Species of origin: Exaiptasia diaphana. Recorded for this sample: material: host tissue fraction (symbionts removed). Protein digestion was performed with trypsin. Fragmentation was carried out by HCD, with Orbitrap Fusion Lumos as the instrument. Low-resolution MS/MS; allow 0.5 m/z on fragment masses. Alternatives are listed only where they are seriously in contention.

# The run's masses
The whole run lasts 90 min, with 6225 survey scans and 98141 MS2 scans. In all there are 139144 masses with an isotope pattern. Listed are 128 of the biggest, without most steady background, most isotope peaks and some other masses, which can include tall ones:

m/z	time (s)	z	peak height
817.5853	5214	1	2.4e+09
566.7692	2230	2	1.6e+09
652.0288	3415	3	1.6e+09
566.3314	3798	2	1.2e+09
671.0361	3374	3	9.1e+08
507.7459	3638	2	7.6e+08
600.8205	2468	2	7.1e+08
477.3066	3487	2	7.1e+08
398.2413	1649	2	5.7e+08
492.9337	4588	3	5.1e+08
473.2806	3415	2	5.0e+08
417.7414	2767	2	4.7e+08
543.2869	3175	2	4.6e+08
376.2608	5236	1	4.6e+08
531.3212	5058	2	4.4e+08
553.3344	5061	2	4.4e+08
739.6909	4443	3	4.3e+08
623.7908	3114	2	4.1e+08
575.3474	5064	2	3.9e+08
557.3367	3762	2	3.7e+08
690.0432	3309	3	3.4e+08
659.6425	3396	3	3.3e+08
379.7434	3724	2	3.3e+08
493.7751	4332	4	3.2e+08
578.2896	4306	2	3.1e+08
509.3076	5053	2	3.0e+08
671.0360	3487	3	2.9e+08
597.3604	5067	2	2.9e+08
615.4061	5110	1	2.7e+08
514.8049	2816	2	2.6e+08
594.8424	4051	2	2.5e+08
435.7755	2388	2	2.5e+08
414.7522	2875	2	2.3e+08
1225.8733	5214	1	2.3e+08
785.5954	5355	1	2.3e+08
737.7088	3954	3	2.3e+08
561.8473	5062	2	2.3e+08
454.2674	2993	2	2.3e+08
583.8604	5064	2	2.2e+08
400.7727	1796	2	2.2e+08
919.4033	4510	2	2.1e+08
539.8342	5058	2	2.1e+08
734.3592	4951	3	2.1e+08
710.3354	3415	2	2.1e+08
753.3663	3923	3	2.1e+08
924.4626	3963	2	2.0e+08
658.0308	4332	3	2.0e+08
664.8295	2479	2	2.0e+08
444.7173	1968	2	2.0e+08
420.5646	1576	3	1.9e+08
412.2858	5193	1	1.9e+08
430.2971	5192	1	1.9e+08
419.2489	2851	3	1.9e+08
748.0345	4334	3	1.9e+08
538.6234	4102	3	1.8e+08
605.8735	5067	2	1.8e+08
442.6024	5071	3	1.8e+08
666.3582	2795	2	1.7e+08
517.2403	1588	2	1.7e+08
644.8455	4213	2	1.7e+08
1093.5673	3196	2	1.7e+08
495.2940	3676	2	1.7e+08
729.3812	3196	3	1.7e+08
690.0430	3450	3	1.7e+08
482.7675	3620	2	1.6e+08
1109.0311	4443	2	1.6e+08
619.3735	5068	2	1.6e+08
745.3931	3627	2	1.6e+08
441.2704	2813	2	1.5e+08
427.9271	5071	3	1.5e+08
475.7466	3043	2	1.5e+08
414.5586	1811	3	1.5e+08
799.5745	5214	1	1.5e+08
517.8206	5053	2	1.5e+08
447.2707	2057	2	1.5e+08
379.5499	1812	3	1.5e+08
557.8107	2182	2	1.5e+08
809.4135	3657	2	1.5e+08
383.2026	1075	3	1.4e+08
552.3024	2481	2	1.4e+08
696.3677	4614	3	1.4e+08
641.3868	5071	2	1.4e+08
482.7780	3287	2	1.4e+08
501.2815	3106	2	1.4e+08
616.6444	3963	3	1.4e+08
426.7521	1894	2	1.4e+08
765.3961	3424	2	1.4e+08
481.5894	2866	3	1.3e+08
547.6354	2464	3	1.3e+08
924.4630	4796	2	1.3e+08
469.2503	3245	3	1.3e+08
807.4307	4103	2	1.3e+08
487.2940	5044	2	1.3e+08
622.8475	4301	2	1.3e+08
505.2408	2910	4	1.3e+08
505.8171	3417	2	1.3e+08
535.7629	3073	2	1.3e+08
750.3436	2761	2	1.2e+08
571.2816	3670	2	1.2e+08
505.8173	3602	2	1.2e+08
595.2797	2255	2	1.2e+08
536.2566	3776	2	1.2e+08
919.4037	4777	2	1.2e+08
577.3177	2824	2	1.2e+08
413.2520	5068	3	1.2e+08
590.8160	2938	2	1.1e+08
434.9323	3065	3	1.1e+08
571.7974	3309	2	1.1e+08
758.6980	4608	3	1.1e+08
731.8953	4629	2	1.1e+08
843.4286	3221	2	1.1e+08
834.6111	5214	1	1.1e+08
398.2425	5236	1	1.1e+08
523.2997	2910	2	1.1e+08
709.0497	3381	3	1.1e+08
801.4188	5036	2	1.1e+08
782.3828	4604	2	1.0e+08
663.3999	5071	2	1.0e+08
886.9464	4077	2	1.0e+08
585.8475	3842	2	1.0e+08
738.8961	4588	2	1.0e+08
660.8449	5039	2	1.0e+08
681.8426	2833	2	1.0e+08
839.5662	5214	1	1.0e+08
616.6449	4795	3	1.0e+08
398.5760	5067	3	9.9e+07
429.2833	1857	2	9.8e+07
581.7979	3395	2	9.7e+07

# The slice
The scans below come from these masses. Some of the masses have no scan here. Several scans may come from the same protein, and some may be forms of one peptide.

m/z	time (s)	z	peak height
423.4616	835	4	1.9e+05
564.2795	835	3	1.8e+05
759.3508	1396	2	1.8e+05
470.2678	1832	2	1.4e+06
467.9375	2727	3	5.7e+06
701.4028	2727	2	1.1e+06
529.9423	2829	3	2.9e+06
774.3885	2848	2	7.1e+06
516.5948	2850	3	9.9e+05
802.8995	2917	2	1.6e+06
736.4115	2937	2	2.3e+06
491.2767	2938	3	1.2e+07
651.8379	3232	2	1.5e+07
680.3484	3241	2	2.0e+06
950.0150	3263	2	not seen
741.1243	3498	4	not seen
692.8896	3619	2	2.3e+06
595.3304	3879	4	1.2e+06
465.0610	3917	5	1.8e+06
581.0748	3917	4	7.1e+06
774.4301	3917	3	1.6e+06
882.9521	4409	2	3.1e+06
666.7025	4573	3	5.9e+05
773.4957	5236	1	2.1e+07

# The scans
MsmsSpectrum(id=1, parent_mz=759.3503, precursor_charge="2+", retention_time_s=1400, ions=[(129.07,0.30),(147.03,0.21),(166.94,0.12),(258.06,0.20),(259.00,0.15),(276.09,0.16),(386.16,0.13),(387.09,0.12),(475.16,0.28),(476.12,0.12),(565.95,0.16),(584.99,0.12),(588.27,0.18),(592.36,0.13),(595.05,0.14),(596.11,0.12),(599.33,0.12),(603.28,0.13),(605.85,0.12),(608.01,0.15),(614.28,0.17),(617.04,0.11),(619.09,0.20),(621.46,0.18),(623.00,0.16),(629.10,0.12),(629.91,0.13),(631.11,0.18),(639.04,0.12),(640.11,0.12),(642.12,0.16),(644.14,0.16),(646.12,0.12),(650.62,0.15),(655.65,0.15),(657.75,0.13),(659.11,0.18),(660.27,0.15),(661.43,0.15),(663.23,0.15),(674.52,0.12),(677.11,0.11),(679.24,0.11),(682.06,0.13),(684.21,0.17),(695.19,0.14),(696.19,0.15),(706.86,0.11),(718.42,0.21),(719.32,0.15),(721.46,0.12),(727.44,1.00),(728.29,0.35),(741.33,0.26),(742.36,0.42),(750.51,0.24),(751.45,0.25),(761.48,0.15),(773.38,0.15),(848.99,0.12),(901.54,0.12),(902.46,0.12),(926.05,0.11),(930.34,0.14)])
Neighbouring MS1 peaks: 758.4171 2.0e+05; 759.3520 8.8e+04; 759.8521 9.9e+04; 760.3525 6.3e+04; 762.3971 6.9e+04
Top candidate: (-17.03)-QM(+15.99)ENDKNAIAQEK, 99%
Explained peaks:
129.07  y1-18
475.16  y4
750.51  parent-18^2+
147.03  y1
258.06  y2-18
588.27  y5
565.95  y10^2+
276.09  y2
773.38  y7
259.00  b2
930.34  b8
386.16  y3-18
476.12  y4 13C
901.54  y8
617.04  b5

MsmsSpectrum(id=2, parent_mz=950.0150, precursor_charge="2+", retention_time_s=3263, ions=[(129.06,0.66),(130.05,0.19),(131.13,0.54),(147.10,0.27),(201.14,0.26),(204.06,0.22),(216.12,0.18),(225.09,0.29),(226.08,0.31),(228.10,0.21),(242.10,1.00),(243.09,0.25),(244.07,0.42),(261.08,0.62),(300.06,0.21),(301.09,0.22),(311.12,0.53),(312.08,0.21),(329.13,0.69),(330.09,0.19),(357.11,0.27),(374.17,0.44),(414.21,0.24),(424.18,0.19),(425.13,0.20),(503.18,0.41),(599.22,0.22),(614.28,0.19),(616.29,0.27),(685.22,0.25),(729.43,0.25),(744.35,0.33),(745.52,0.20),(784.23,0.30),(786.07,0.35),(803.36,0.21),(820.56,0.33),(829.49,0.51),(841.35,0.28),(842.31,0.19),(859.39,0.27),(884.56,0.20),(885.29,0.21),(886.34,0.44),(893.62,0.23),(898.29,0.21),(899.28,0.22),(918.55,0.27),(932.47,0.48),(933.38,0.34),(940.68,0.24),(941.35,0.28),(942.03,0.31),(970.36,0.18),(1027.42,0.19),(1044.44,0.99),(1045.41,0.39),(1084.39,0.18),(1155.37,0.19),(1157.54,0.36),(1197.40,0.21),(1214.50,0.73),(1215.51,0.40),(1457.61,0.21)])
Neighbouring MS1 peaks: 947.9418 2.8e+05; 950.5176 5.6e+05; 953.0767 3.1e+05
Top candidate: LQSLNEGLGQDKLELNK, 99%
Explained peaks:
242.10  b2
1044.44  y9
1214.50  y11
329.13  b3
129.06  y1-18
261.08  y2
311.12  b3-18
829.49  y15^2+
374.17  y3
244.07  y2-17
503.18  y4
1215.51  y11 13C
1045.41  y9 13C
1157.54  y10
786.07  y14^2+
744.35  y6
225.09  b2-17
841.35  y7-18
859.39  y7
616.29  y5
147.10  y1
357.11  y3-17
729.43  y13^2+
685.22  b6
414.21  a4
893.62  y16^2+
301.09  a3
599.22  y5-17
1457.61  y13
745.52  y6 13C
425.13  b4-17
884.56  y16-18^2+
424.18  b4-18
1027.42  y9-17
1155.37  b11
842.31  y7-18 13C
970.36  y8-17

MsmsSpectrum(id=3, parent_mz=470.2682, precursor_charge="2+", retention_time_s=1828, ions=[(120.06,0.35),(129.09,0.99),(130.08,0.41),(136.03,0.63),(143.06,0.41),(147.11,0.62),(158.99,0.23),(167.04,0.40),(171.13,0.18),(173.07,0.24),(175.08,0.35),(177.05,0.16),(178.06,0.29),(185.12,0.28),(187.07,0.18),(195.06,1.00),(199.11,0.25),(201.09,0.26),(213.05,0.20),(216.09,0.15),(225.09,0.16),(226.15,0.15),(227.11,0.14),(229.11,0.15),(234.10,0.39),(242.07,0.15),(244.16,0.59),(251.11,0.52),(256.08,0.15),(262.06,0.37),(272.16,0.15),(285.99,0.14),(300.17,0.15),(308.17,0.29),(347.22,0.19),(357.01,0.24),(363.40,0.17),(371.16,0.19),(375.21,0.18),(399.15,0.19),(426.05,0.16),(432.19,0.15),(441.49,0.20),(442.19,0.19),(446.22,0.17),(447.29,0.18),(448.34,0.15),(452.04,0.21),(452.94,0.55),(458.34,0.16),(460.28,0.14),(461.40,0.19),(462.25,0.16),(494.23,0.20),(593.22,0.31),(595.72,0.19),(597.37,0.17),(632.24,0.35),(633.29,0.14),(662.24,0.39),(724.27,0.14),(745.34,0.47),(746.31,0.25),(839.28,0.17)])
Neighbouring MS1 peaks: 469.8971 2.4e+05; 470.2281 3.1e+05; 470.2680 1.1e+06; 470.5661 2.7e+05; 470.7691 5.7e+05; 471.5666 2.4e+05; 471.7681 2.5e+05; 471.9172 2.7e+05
Top candidate: GHLADVLSK, 99%
Explained peaks:
195.06  b2
129.09  y1-18
147.11  y1
745.34  y7
167.04  a2
234.10  y2
632.24  y6
593.22  b6
308.17  b3
746.31  y7 13C
494.23  b5
461.40  parent-18^2+
347.22  y3
446.22  y4
177.05  b2-18
216.09  y2-18
633.29  y6 13C

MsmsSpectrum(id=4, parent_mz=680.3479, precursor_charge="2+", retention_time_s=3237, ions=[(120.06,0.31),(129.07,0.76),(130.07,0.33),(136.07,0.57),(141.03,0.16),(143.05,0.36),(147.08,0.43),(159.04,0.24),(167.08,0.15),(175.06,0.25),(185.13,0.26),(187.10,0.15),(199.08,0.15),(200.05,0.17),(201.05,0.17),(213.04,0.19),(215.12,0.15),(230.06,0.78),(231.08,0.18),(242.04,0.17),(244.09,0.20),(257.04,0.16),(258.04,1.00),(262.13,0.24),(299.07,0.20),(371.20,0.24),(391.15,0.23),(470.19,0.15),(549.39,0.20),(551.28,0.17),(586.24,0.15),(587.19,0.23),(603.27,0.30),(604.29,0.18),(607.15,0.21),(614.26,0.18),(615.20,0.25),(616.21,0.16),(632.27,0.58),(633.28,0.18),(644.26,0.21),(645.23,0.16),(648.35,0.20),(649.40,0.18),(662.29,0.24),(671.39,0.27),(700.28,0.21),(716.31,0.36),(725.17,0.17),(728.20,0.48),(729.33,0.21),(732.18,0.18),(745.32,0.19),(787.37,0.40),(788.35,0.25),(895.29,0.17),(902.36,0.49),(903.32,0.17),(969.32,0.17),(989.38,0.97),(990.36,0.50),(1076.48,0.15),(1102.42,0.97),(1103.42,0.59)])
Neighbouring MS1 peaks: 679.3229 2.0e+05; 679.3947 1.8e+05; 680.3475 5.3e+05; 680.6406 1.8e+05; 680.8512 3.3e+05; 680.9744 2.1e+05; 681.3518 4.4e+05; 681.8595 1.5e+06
Top candidate: (+57.02)-AELSDALNQVSR, 75%; alternatively AE(+57.02)LSDALNQVSR, 10%
These differ only in where the modification sits.
Explained peaks, assuming the first:
258.04  b2
1102.42  y10
989.38  y9
230.06  a2
129.07  b1
1103.42  y10 13C
990.36  y9 13C
902.36  y8
787.37  y7
716.31  y6
603.27  y5
671.39  parent-18^2+
175.06  y1
788.35  y7 13C
371.20  b3
262.13  y2
644.26  b6
244.09  y2-18
903.32  y8 13C
586.24  y5-17

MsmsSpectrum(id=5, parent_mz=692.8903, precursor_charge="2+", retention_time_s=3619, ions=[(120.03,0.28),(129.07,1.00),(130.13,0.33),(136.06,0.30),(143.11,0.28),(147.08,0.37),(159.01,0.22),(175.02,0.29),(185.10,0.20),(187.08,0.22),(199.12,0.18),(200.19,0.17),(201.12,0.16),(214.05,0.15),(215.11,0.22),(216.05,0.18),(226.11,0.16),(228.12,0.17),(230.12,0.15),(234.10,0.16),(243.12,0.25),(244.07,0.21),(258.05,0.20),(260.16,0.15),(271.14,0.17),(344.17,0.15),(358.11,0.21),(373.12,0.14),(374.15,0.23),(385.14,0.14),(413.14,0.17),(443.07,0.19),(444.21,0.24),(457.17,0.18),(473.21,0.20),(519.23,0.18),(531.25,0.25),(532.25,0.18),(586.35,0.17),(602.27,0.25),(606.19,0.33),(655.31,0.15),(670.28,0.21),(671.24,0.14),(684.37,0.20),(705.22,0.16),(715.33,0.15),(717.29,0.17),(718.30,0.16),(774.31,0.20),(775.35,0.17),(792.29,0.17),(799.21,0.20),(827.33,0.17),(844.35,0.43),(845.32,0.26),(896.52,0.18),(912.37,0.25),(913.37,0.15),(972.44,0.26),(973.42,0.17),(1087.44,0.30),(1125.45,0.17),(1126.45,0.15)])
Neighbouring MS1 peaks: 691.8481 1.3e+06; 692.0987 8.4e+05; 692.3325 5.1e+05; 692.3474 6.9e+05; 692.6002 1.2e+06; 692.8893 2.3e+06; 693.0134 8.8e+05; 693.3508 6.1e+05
Top candidate: (-17.03)-QSTLKEEIVNLK, 99%
Explained peaks:
129.07  y1-18
844.35  y7
147.08  y1
972.44  y8
845.32  y7 13C
243.12  y2-17
912.37  b8
374.15  y3
670.28  b6
358.11  y6^2+
799.21  b7
473.21  y4
199.12  b2
1125.45  b10
586.35  y5
973.42  y8 13C
413.14  b4
827.33  y7-17
913.37  b8 13C
260.16  y2
715.33  y6
1126.45  b10 13C
385.14  a4

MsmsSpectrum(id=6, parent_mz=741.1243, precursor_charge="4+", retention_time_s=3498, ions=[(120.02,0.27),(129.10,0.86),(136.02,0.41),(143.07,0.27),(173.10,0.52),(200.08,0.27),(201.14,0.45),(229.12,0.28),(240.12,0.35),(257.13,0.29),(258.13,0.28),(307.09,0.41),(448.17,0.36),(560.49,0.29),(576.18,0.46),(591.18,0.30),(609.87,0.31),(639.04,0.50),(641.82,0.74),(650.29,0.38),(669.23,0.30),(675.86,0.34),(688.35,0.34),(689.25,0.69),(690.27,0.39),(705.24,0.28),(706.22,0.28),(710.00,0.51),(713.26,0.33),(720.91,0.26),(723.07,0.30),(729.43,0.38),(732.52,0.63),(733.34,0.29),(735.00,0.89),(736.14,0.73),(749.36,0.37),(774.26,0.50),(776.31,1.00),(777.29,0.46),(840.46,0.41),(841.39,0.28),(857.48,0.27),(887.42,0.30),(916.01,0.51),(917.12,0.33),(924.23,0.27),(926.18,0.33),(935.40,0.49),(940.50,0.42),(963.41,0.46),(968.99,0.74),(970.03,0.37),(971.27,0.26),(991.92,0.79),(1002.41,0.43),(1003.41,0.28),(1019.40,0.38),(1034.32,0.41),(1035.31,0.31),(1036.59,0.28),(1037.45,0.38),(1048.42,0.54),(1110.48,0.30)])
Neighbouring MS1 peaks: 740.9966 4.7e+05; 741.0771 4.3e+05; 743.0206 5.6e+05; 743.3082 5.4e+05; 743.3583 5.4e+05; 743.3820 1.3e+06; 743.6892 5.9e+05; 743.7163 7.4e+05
Top candidate: VEQEKVDLDTEKSTLDQNLSLQESGR, 90%
Explained peaks:
776.31  y7
689.25  y6
916.01  b16^2+
774.26  y14^2+
576.18  y5
777.29  y7 13C
201.14  a2
690.27  y6 13C
1037.45  b18^2+
448.17  y4
713.26  b6
229.12  b2

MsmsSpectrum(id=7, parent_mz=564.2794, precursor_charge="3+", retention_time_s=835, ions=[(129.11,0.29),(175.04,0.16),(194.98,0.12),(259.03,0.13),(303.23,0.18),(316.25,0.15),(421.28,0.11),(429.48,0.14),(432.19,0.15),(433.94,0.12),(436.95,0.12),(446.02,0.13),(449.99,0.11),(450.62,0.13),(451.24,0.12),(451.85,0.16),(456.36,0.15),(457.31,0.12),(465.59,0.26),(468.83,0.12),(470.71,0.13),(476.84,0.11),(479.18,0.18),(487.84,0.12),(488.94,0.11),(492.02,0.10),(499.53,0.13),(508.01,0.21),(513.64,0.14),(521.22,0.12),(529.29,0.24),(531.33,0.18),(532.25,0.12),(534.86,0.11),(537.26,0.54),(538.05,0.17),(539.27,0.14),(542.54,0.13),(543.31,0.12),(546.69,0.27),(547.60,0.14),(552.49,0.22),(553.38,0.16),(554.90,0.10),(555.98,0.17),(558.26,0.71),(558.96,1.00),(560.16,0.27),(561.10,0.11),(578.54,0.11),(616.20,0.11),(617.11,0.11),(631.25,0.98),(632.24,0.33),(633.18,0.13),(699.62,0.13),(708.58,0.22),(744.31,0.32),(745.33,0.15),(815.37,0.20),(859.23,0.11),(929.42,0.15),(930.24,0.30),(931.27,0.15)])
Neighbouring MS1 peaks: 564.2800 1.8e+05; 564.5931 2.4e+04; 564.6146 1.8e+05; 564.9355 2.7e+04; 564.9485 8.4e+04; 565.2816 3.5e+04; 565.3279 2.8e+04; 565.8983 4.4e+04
Top candidate: QM(+15.99)ENDKNAIAQEKR, 99%
Explained peaks:
631.25  y5
558.26  parent-18^3+
632.24  y5 13C
744.31  y6
529.29  y9^2+
815.37  y7
303.23  y2
175.04  y1
432.19  y3
316.25  y5^2+
929.42  y8
745.33  y6 13C
259.03  b2-17
617.11  b5-17

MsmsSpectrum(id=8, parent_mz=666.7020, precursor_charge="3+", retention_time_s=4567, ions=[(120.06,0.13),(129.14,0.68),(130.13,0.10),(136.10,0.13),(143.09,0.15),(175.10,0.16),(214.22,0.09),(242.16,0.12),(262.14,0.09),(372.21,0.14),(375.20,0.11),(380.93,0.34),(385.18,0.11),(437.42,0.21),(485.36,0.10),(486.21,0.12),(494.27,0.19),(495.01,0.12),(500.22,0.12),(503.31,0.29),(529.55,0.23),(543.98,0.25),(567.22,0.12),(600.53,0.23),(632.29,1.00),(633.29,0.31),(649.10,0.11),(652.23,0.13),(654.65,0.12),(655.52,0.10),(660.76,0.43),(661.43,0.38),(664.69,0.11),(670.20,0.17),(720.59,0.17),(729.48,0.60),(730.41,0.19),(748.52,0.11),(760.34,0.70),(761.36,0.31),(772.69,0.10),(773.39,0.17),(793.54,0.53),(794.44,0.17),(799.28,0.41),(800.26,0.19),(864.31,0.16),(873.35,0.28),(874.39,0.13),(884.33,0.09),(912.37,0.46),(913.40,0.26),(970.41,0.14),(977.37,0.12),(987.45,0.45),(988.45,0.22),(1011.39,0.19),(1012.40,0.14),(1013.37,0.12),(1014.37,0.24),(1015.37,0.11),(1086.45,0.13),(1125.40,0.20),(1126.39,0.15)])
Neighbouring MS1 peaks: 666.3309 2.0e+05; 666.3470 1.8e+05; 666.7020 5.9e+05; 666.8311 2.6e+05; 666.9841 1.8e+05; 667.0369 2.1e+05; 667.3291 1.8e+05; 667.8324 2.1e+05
Compared with scan 5, this peptide measures about 613.32 Da heavier. Shared peaks include scan 5's b6, b7 and b10. Moved by the same mass, divided by the ion's charge: scan 5's y1 to 760.34 (y6 here), y2 to 873.35 (y7 here), y3 to 987.45 (y8 here), y4 to 1086.45 (y9 here), y6^2+ to 664.69 (y11^2+ here).
Top candidate: (-17.03)-QSTLKEEIVNLKEQLSR, 99%
Explained peaks:
632.29  y5
760.34  y6
729.48  y12^2+
793.54  y13^2+
912.37  b8 or b16^2+
987.45  y8
660.76  parent-18^3+
799.28  b7
380.93  y6^2+
633.29  y5 13C
761.36  y6 13C
503.31  y4
873.35  y7
543.98  y9^2+
600.53  y10^2+
529.55  y13^3+
988.45  y8 13C
1125.40  b10
1011.39  b9
800.26  b7 13C
494.27  y8^2+
670.20  b6
175.10  y1
1126.39  b10 13C
1012.40  b9 13C
970.41  y8-17
652.23  b6-18
874.39  y7 13C
1086.45  y9
486.21  y4-17
567.22  y14^3+
748.52  b13^2+
375.20  y3
664.69  y11^2+
262.14  y2

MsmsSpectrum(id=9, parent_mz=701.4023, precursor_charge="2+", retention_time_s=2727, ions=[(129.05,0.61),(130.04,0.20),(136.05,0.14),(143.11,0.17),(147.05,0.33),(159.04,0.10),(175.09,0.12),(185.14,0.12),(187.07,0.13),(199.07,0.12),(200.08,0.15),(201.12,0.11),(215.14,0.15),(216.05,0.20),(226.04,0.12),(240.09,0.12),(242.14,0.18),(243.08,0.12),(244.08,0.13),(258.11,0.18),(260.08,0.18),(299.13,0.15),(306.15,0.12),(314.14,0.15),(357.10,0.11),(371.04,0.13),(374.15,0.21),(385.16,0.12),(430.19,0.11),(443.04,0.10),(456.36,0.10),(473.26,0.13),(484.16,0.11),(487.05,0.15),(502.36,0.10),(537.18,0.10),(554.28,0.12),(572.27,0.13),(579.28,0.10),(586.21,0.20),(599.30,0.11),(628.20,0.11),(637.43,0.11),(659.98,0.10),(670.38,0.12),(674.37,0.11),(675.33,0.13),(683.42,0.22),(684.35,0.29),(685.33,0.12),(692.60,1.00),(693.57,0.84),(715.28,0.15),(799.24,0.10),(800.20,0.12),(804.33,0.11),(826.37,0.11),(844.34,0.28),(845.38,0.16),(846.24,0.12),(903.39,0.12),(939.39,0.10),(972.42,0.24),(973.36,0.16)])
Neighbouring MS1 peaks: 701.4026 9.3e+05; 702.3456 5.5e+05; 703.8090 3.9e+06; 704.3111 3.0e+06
Compared with scan 5, the neutral mass is about 17.02 Da heavier. Recurring here: that scan's y1, y2, y3, y4, y5, y6, y7 and y8. Moved by the same mass: that scan's b2 to 216.05, b4 to 430.19.
Top candidate: QSTLKEEIVNLK, 99%
Explained peaks:
692.60  parent-18^2+
129.05  y1-18
147.05  y1
844.34  y7
972.42  y8
374.15  y3
586.21  y5
216.05  b2
260.08  y2
973.36  y8 13C
845.38  y7 13C
715.28  y6
473.26  y4
826.37  y7-18
357.10  y3-17
430.19  b4
637.43  y11^2+
799.24  b7-17

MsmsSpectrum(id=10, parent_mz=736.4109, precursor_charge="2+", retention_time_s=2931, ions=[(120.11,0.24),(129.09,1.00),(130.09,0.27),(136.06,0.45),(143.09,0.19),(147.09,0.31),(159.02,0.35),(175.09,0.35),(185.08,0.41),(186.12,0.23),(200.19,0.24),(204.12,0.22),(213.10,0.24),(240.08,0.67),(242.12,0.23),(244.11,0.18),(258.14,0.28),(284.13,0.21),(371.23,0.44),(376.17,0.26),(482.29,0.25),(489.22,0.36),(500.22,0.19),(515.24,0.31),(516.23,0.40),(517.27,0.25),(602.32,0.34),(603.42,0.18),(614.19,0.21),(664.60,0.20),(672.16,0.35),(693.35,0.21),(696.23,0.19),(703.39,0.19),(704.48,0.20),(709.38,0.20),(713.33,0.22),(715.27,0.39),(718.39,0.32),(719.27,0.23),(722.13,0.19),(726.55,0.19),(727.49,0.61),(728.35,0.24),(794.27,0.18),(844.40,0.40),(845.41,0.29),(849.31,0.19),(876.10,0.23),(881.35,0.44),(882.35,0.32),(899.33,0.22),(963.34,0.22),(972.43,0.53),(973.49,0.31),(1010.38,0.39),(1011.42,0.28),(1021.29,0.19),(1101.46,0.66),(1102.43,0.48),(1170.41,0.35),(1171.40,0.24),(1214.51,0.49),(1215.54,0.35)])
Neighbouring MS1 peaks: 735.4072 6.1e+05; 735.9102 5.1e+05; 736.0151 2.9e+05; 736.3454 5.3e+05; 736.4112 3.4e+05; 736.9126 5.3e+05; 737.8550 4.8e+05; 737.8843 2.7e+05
Top candidate: EKLEQELILSNR, 99%
Explained peaks:
240.08  b2-18
1101.46  y9
727.49  parent-18^2+
972.43  y8
1214.51  y10
1102.43  y9 13C
371.23  b3
844.40  y7
715.27  y6
489.22  y4
672.16  y11^2+
175.09  y1
1215.54  y10 13C
602.32  y5
973.49  y8 13C
258.14  b2
376.17  y3
482.29  b4-18
500.22  b4
603.42  y5 13C

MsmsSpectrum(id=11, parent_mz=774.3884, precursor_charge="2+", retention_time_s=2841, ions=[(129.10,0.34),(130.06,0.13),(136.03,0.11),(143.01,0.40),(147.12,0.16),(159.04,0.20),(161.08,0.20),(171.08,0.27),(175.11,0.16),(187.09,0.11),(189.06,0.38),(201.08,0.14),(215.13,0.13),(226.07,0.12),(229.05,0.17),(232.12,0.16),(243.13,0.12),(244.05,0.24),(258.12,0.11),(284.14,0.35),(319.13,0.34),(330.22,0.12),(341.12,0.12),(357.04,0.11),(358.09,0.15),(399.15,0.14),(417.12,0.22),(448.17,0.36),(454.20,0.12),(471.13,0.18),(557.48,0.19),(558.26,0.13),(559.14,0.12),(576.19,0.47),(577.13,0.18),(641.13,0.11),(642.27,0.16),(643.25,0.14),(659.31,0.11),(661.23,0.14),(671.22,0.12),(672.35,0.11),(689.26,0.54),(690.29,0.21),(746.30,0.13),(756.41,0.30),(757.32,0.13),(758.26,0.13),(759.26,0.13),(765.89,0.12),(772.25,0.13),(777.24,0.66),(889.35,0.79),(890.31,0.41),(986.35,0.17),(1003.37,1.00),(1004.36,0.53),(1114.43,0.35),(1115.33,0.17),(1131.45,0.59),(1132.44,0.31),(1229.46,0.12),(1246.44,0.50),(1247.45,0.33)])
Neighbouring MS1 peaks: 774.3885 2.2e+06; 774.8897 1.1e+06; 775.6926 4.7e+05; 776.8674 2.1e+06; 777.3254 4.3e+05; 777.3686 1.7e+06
Against scan 6, this peptide measures about 1413.71 Da lighter. Recurring here: scan 6's y4, y5 and y6.
Top candidate: STLDQNLSLQESGR, 99%
Explained peaks:
1003.37  y9
889.35  y8
1131.45  y10
689.26  y6
1004.36  y9 13C
1246.44  y11
576.19  y5
890.31  y8 13C
189.06  b2
448.17  y4
1114.43  y10-17
284.14  b3-18
319.13  y3
1247.45  y11 13C
1132.44  y10 13C
171.08  b2-18
417.12  b4
690.29  y6 13C
161.08  a2
577.13  y5 13C
1115.33  y10-17 13C
642.27  b6-17
232.12  y2
175.11  y1
399.15  b4-18
215.13  y2-17
772.25  b7
1229.46  b11 or y11-17
671.22  y6-18 or y12-18^2+
659.31  b6
641.13  b6-18

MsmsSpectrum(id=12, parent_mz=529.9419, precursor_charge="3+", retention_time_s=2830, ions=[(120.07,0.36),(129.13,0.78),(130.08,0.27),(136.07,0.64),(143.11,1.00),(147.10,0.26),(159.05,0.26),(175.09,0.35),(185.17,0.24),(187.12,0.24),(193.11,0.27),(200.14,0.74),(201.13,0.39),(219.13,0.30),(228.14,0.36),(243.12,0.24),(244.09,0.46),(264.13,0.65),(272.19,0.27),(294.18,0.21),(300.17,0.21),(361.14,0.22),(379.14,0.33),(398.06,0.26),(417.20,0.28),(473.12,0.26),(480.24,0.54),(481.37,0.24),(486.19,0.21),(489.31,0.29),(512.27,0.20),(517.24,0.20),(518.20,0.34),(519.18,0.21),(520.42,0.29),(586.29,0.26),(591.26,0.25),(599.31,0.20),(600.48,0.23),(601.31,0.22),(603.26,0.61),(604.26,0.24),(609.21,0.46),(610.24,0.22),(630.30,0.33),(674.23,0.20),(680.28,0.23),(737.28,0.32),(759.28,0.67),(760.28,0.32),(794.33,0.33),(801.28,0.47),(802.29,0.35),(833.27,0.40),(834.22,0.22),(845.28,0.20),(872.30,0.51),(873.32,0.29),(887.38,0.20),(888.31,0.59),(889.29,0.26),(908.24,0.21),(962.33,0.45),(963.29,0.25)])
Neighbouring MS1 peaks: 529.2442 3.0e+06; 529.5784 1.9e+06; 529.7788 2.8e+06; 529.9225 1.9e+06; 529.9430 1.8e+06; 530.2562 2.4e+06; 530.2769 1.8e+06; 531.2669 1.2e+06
Top candidate: ERAELSDALNQVSR, 99%
Explained peaks:
603.26  y5
872.30  b8
801.28  b7
175.09  y1
873.32  b8 13C
489.31  y4
586.29  y5-17
604.26  y5 13C
361.14  y3
300.17  b5^2+
486.19  b4
599.31  b5

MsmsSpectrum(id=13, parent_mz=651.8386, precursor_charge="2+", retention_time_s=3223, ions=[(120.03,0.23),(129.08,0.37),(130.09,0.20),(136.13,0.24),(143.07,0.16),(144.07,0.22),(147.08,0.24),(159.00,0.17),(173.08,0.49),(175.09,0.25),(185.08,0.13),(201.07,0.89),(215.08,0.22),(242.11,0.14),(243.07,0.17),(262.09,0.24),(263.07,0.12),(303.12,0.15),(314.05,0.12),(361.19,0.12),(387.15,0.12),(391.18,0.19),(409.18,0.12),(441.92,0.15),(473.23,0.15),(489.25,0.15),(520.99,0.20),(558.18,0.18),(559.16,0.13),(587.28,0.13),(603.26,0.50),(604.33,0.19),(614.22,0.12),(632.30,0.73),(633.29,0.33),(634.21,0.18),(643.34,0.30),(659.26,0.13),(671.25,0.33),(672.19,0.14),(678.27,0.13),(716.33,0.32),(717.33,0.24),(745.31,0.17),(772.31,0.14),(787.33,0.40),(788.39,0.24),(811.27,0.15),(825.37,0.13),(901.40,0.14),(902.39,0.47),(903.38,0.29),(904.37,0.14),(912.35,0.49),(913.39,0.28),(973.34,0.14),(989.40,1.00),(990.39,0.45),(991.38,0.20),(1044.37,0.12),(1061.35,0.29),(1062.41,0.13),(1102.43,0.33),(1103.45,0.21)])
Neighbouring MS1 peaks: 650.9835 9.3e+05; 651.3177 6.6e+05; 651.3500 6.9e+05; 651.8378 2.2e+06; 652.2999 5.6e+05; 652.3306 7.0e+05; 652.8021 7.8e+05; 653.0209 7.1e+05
Relative to scan 12, the neutral mass is about 285.14 Da lighter. Shared peaks include that scan's y1, y3, y4 and y5. Moved by the same mass: that scan's b4 to 201.07 (b2 here), b5 to 314.05 (b3 here), b8 to 587.28 (b6 here).
Top candidate: AELSDALNQVSR, 99%
Explained peaks:
989.40  y9
201.07  b2
603.26  y5
173.08  a2
902.39  y8
990.39  y9 13C
787.33  y7
1102.43  y10
716.33  y6
903.38  y8 13C
175.09  y1
788.39  y7 13C
262.09  y2
1103.45  y10 13C
604.33  y5 13C
489.25  y4
587.28  b6
314.05  b3
361.19  y3

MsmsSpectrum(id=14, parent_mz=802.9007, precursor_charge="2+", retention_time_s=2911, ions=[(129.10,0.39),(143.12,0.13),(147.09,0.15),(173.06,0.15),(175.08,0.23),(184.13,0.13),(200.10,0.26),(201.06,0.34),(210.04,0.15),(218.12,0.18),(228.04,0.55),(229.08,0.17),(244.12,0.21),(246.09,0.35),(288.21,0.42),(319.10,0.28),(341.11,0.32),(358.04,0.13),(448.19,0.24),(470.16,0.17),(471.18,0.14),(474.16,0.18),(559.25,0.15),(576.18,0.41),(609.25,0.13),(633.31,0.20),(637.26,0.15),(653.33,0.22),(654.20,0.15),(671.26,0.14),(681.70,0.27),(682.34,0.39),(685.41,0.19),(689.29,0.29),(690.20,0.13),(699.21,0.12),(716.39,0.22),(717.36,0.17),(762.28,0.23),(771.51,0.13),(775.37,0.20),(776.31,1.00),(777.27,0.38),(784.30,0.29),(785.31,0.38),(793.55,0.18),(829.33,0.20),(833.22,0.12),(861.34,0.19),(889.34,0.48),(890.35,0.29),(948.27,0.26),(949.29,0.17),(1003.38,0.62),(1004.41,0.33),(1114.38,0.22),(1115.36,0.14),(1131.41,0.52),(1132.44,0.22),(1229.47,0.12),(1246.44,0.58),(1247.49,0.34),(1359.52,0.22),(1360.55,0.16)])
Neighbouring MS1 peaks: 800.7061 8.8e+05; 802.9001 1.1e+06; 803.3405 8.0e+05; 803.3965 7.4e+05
Against scan 11, this peptide measures about 57.02 Da heavier. Recurring here: scan 11's y3, y4, y5, y6, y8, y9, y10 and y11. Shifted by that mass: that scan's b2 to 246.09, b4 to 474.16, b6 to 716.39, b7 to 829.33.
Top candidate: (+57.02)-STLDQNLSLQESGR, 65%
Explained peaks:
776.31  y7
1003.38  y9
1246.44  y11
228.04  b2-18
1131.41  y10
889.34  y8
576.18  y5
777.27  y7 13C
246.09  b2
1247.49  y11 13C
1004.41  y9 13C
341.11  b3-18
890.35  y8 13C
689.29  y6
319.10  y3
448.19  y4
175.08  y1
716.39  b6
1132.44  y10 13C
1359.52  y12
1114.38  y10-17
829.33  b7
474.16  b4
218.12  a2
1360.55  y12 13C
559.25  y5-17
671.26  y6-18 or y12-18^2+
1115.36  y10-17 13C
690.20  y6 13C
699.21  b6-17
1229.47  y11-17

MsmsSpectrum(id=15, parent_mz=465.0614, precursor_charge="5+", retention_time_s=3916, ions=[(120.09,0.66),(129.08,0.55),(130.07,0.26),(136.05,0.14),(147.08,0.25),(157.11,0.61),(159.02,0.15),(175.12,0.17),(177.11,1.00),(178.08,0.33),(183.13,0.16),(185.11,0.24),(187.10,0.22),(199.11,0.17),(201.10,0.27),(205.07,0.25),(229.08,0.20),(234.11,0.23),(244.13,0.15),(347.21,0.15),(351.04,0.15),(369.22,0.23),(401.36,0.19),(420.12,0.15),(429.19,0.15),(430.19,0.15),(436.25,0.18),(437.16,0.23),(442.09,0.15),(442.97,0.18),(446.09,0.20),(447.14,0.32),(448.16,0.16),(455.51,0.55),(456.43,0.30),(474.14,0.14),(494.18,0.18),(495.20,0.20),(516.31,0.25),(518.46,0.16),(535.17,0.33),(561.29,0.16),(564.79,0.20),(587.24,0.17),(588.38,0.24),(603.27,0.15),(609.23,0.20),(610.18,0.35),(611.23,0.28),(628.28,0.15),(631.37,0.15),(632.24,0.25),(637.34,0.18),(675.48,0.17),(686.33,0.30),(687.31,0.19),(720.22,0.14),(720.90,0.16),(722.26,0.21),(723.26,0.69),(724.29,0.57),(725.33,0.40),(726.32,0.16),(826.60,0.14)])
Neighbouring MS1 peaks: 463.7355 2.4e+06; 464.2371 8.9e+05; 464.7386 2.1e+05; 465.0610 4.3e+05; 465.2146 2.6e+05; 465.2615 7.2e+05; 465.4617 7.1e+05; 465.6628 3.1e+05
Relative to scan 3, the neutral mass is about 1381.75 Da heavier. Recurring here: scan 3's y1, y2, y3, y4 and y6.
Top candidate: ALLDKEVLDQEKGHLADVLSK, 99%
Explained peaks:
157.11  a2
129.08  y1-18
632.24  y6
147.08  y1
185.11  b2
234.11  y2
446.09  y4
561.29  y5
347.21  y3
826.60  y15^2+

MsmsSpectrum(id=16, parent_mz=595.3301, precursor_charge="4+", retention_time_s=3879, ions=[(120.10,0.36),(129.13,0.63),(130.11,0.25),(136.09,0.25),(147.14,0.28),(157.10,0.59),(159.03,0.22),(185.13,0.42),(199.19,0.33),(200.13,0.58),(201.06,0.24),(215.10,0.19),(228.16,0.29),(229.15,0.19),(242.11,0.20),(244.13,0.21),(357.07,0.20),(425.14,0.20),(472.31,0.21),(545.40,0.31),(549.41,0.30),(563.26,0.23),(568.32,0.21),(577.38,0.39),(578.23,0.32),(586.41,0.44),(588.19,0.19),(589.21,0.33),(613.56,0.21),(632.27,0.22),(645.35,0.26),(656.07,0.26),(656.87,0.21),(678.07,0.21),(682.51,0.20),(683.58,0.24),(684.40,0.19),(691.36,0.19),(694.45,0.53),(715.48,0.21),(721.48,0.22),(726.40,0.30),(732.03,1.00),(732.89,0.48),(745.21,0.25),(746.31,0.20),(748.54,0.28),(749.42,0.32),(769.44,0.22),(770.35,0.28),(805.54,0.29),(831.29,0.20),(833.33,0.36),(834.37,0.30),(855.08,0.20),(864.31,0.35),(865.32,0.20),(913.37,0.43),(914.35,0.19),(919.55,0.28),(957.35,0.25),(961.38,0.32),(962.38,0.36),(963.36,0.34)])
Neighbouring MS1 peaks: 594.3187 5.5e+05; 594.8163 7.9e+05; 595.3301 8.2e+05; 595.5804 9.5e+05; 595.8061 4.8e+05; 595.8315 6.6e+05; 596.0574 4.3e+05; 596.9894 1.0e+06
Top candidate: ALLDKEVLDQEKGH(+57.02)LADVLSK, 45%; alternatively ALLDKEVLDQE(+57.02)KGHLADVLSK, 20%
These differ only in where the modification sits.
Explained peaks, assuming the first:
129.13  y1-18
157.10  a2
694.45  y18^3+
185.13  b2
545.40  b14^3+
805.54  y14^2+
919.55  y16^2+
147.14  y1
645.35  b17^3+
563.26  b10^2+ or y10^2+
769.44  b7
632.27  y6
613.56  y16^3+
855.08  y15^2+
691.36  y12^2+

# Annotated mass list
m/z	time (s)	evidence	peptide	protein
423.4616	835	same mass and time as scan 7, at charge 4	QM(+15.99)ENDKNAIAQEKR	Rootletin-like coiled-coil domain-containing protein (A0A913X998)
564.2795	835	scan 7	QM(+15.99)ENDKNAIAQEKR	Rootletin-like coiled-coil domain-containing protein (A0A913X998)
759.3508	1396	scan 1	(-17.03)-QM(+15.99)ENDKNAIAQEK	Rootletin-like coiled-coil domain-containing protein (A0A913X998)
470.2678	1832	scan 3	GHLADVLSK	Rootletin-like coiled-coil domain-containing protein (A0A913X998)
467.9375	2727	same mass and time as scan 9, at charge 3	QSTLKEEIVNLK	Rootletin-like coiled-coil domain-containing protein (A0A913X998)
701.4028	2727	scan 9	QSTLKEEIVNLK	Rootletin-like coiled-coil domain-containing protein (A0A913X998)
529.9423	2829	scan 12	ERAELSDALNQVSR	Rootletin-like coiled-coil domain-containing protein (A0A913X998)
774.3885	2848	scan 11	STLDQNLSLQESGR	Rootletin-like coiled-coil domain-containing protein (A0A913X998)
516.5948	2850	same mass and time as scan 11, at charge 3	STLDQNLSLQESGR	Rootletin-like coiled-coil domain-containing protein (A0A913X998)
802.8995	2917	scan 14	(+57.02)-STLDQNLSLQESGR (uncertain)	Rootletin-like coiled-coil domain-containing protein (A0A913X998), if the peptide is right
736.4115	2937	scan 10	EKLEQELILSNR	Rootletin-like coiled-coil domain-containing protein (A0A913X998)
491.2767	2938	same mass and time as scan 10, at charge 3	EKLEQELILSNR	Rootletin-like coiled-coil domain-containing protein (A0A913X998)
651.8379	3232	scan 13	AELSDALNQVSR	Rootletin-like coiled-coil domain-containing protein (A0A913X998)
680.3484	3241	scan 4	(+57.02)-AELSDALNQVSR (site uncertain)	Rootletin-like coiled-coil domain-containing protein (A0A913X998)
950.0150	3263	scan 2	LQSLNEGLGQDKLELNK	Rootletin-like coiled-coil domain-containing protein (A0A913X998)
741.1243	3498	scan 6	VEQEKVDLDTEKSTLDQNLSLQESGR	Rootletin-like coiled-coil domain-containing protein (A0A913X998)
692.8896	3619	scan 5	(-17.03)-QSTLKEEIVNLK	Rootletin-like coiled-coil domain-containing protein (A0A913X998)
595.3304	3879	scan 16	ALLDKEVLDQEKGH(+57.02)LADVLSK (only a guess)	Rootletin-like coiled-coil domain-containing protein (A0A913X998), if the peptide is right
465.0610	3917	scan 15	ALLDKEVLDQEKGHLADVLSK	Rootletin-like coiled-coil domain-containing protein (A0A913X998)
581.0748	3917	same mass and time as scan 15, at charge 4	ALLDKEVLDQEKGHLADVLSK	Rootletin-like coiled-coil domain-containing protein (A0A913X998)
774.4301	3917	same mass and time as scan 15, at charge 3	ALLDKEVLDQEKGHLADVLSK	Rootletin-like coiled-coil domain-containing protein (A0A913X998)
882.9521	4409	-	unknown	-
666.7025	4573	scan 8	(-17.03)-QSTLKEEIVNLKEQLSR	Rootletin-like coiled-coil domain-containing protein (A0A913X998)
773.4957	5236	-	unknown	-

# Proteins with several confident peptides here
- Scans 1, 2, 3, 4, 5, 6, 7, 8, 9, 10, 11, 12, 13 and 15: 12 peptides of Rootletin-like coiled-coil domain-containing protein (A0A913X998). These scans cover residues 716-753, 782-798, 802-815 and 831-882 of its 2159 residues. Scans 14 and 16 may belong here too.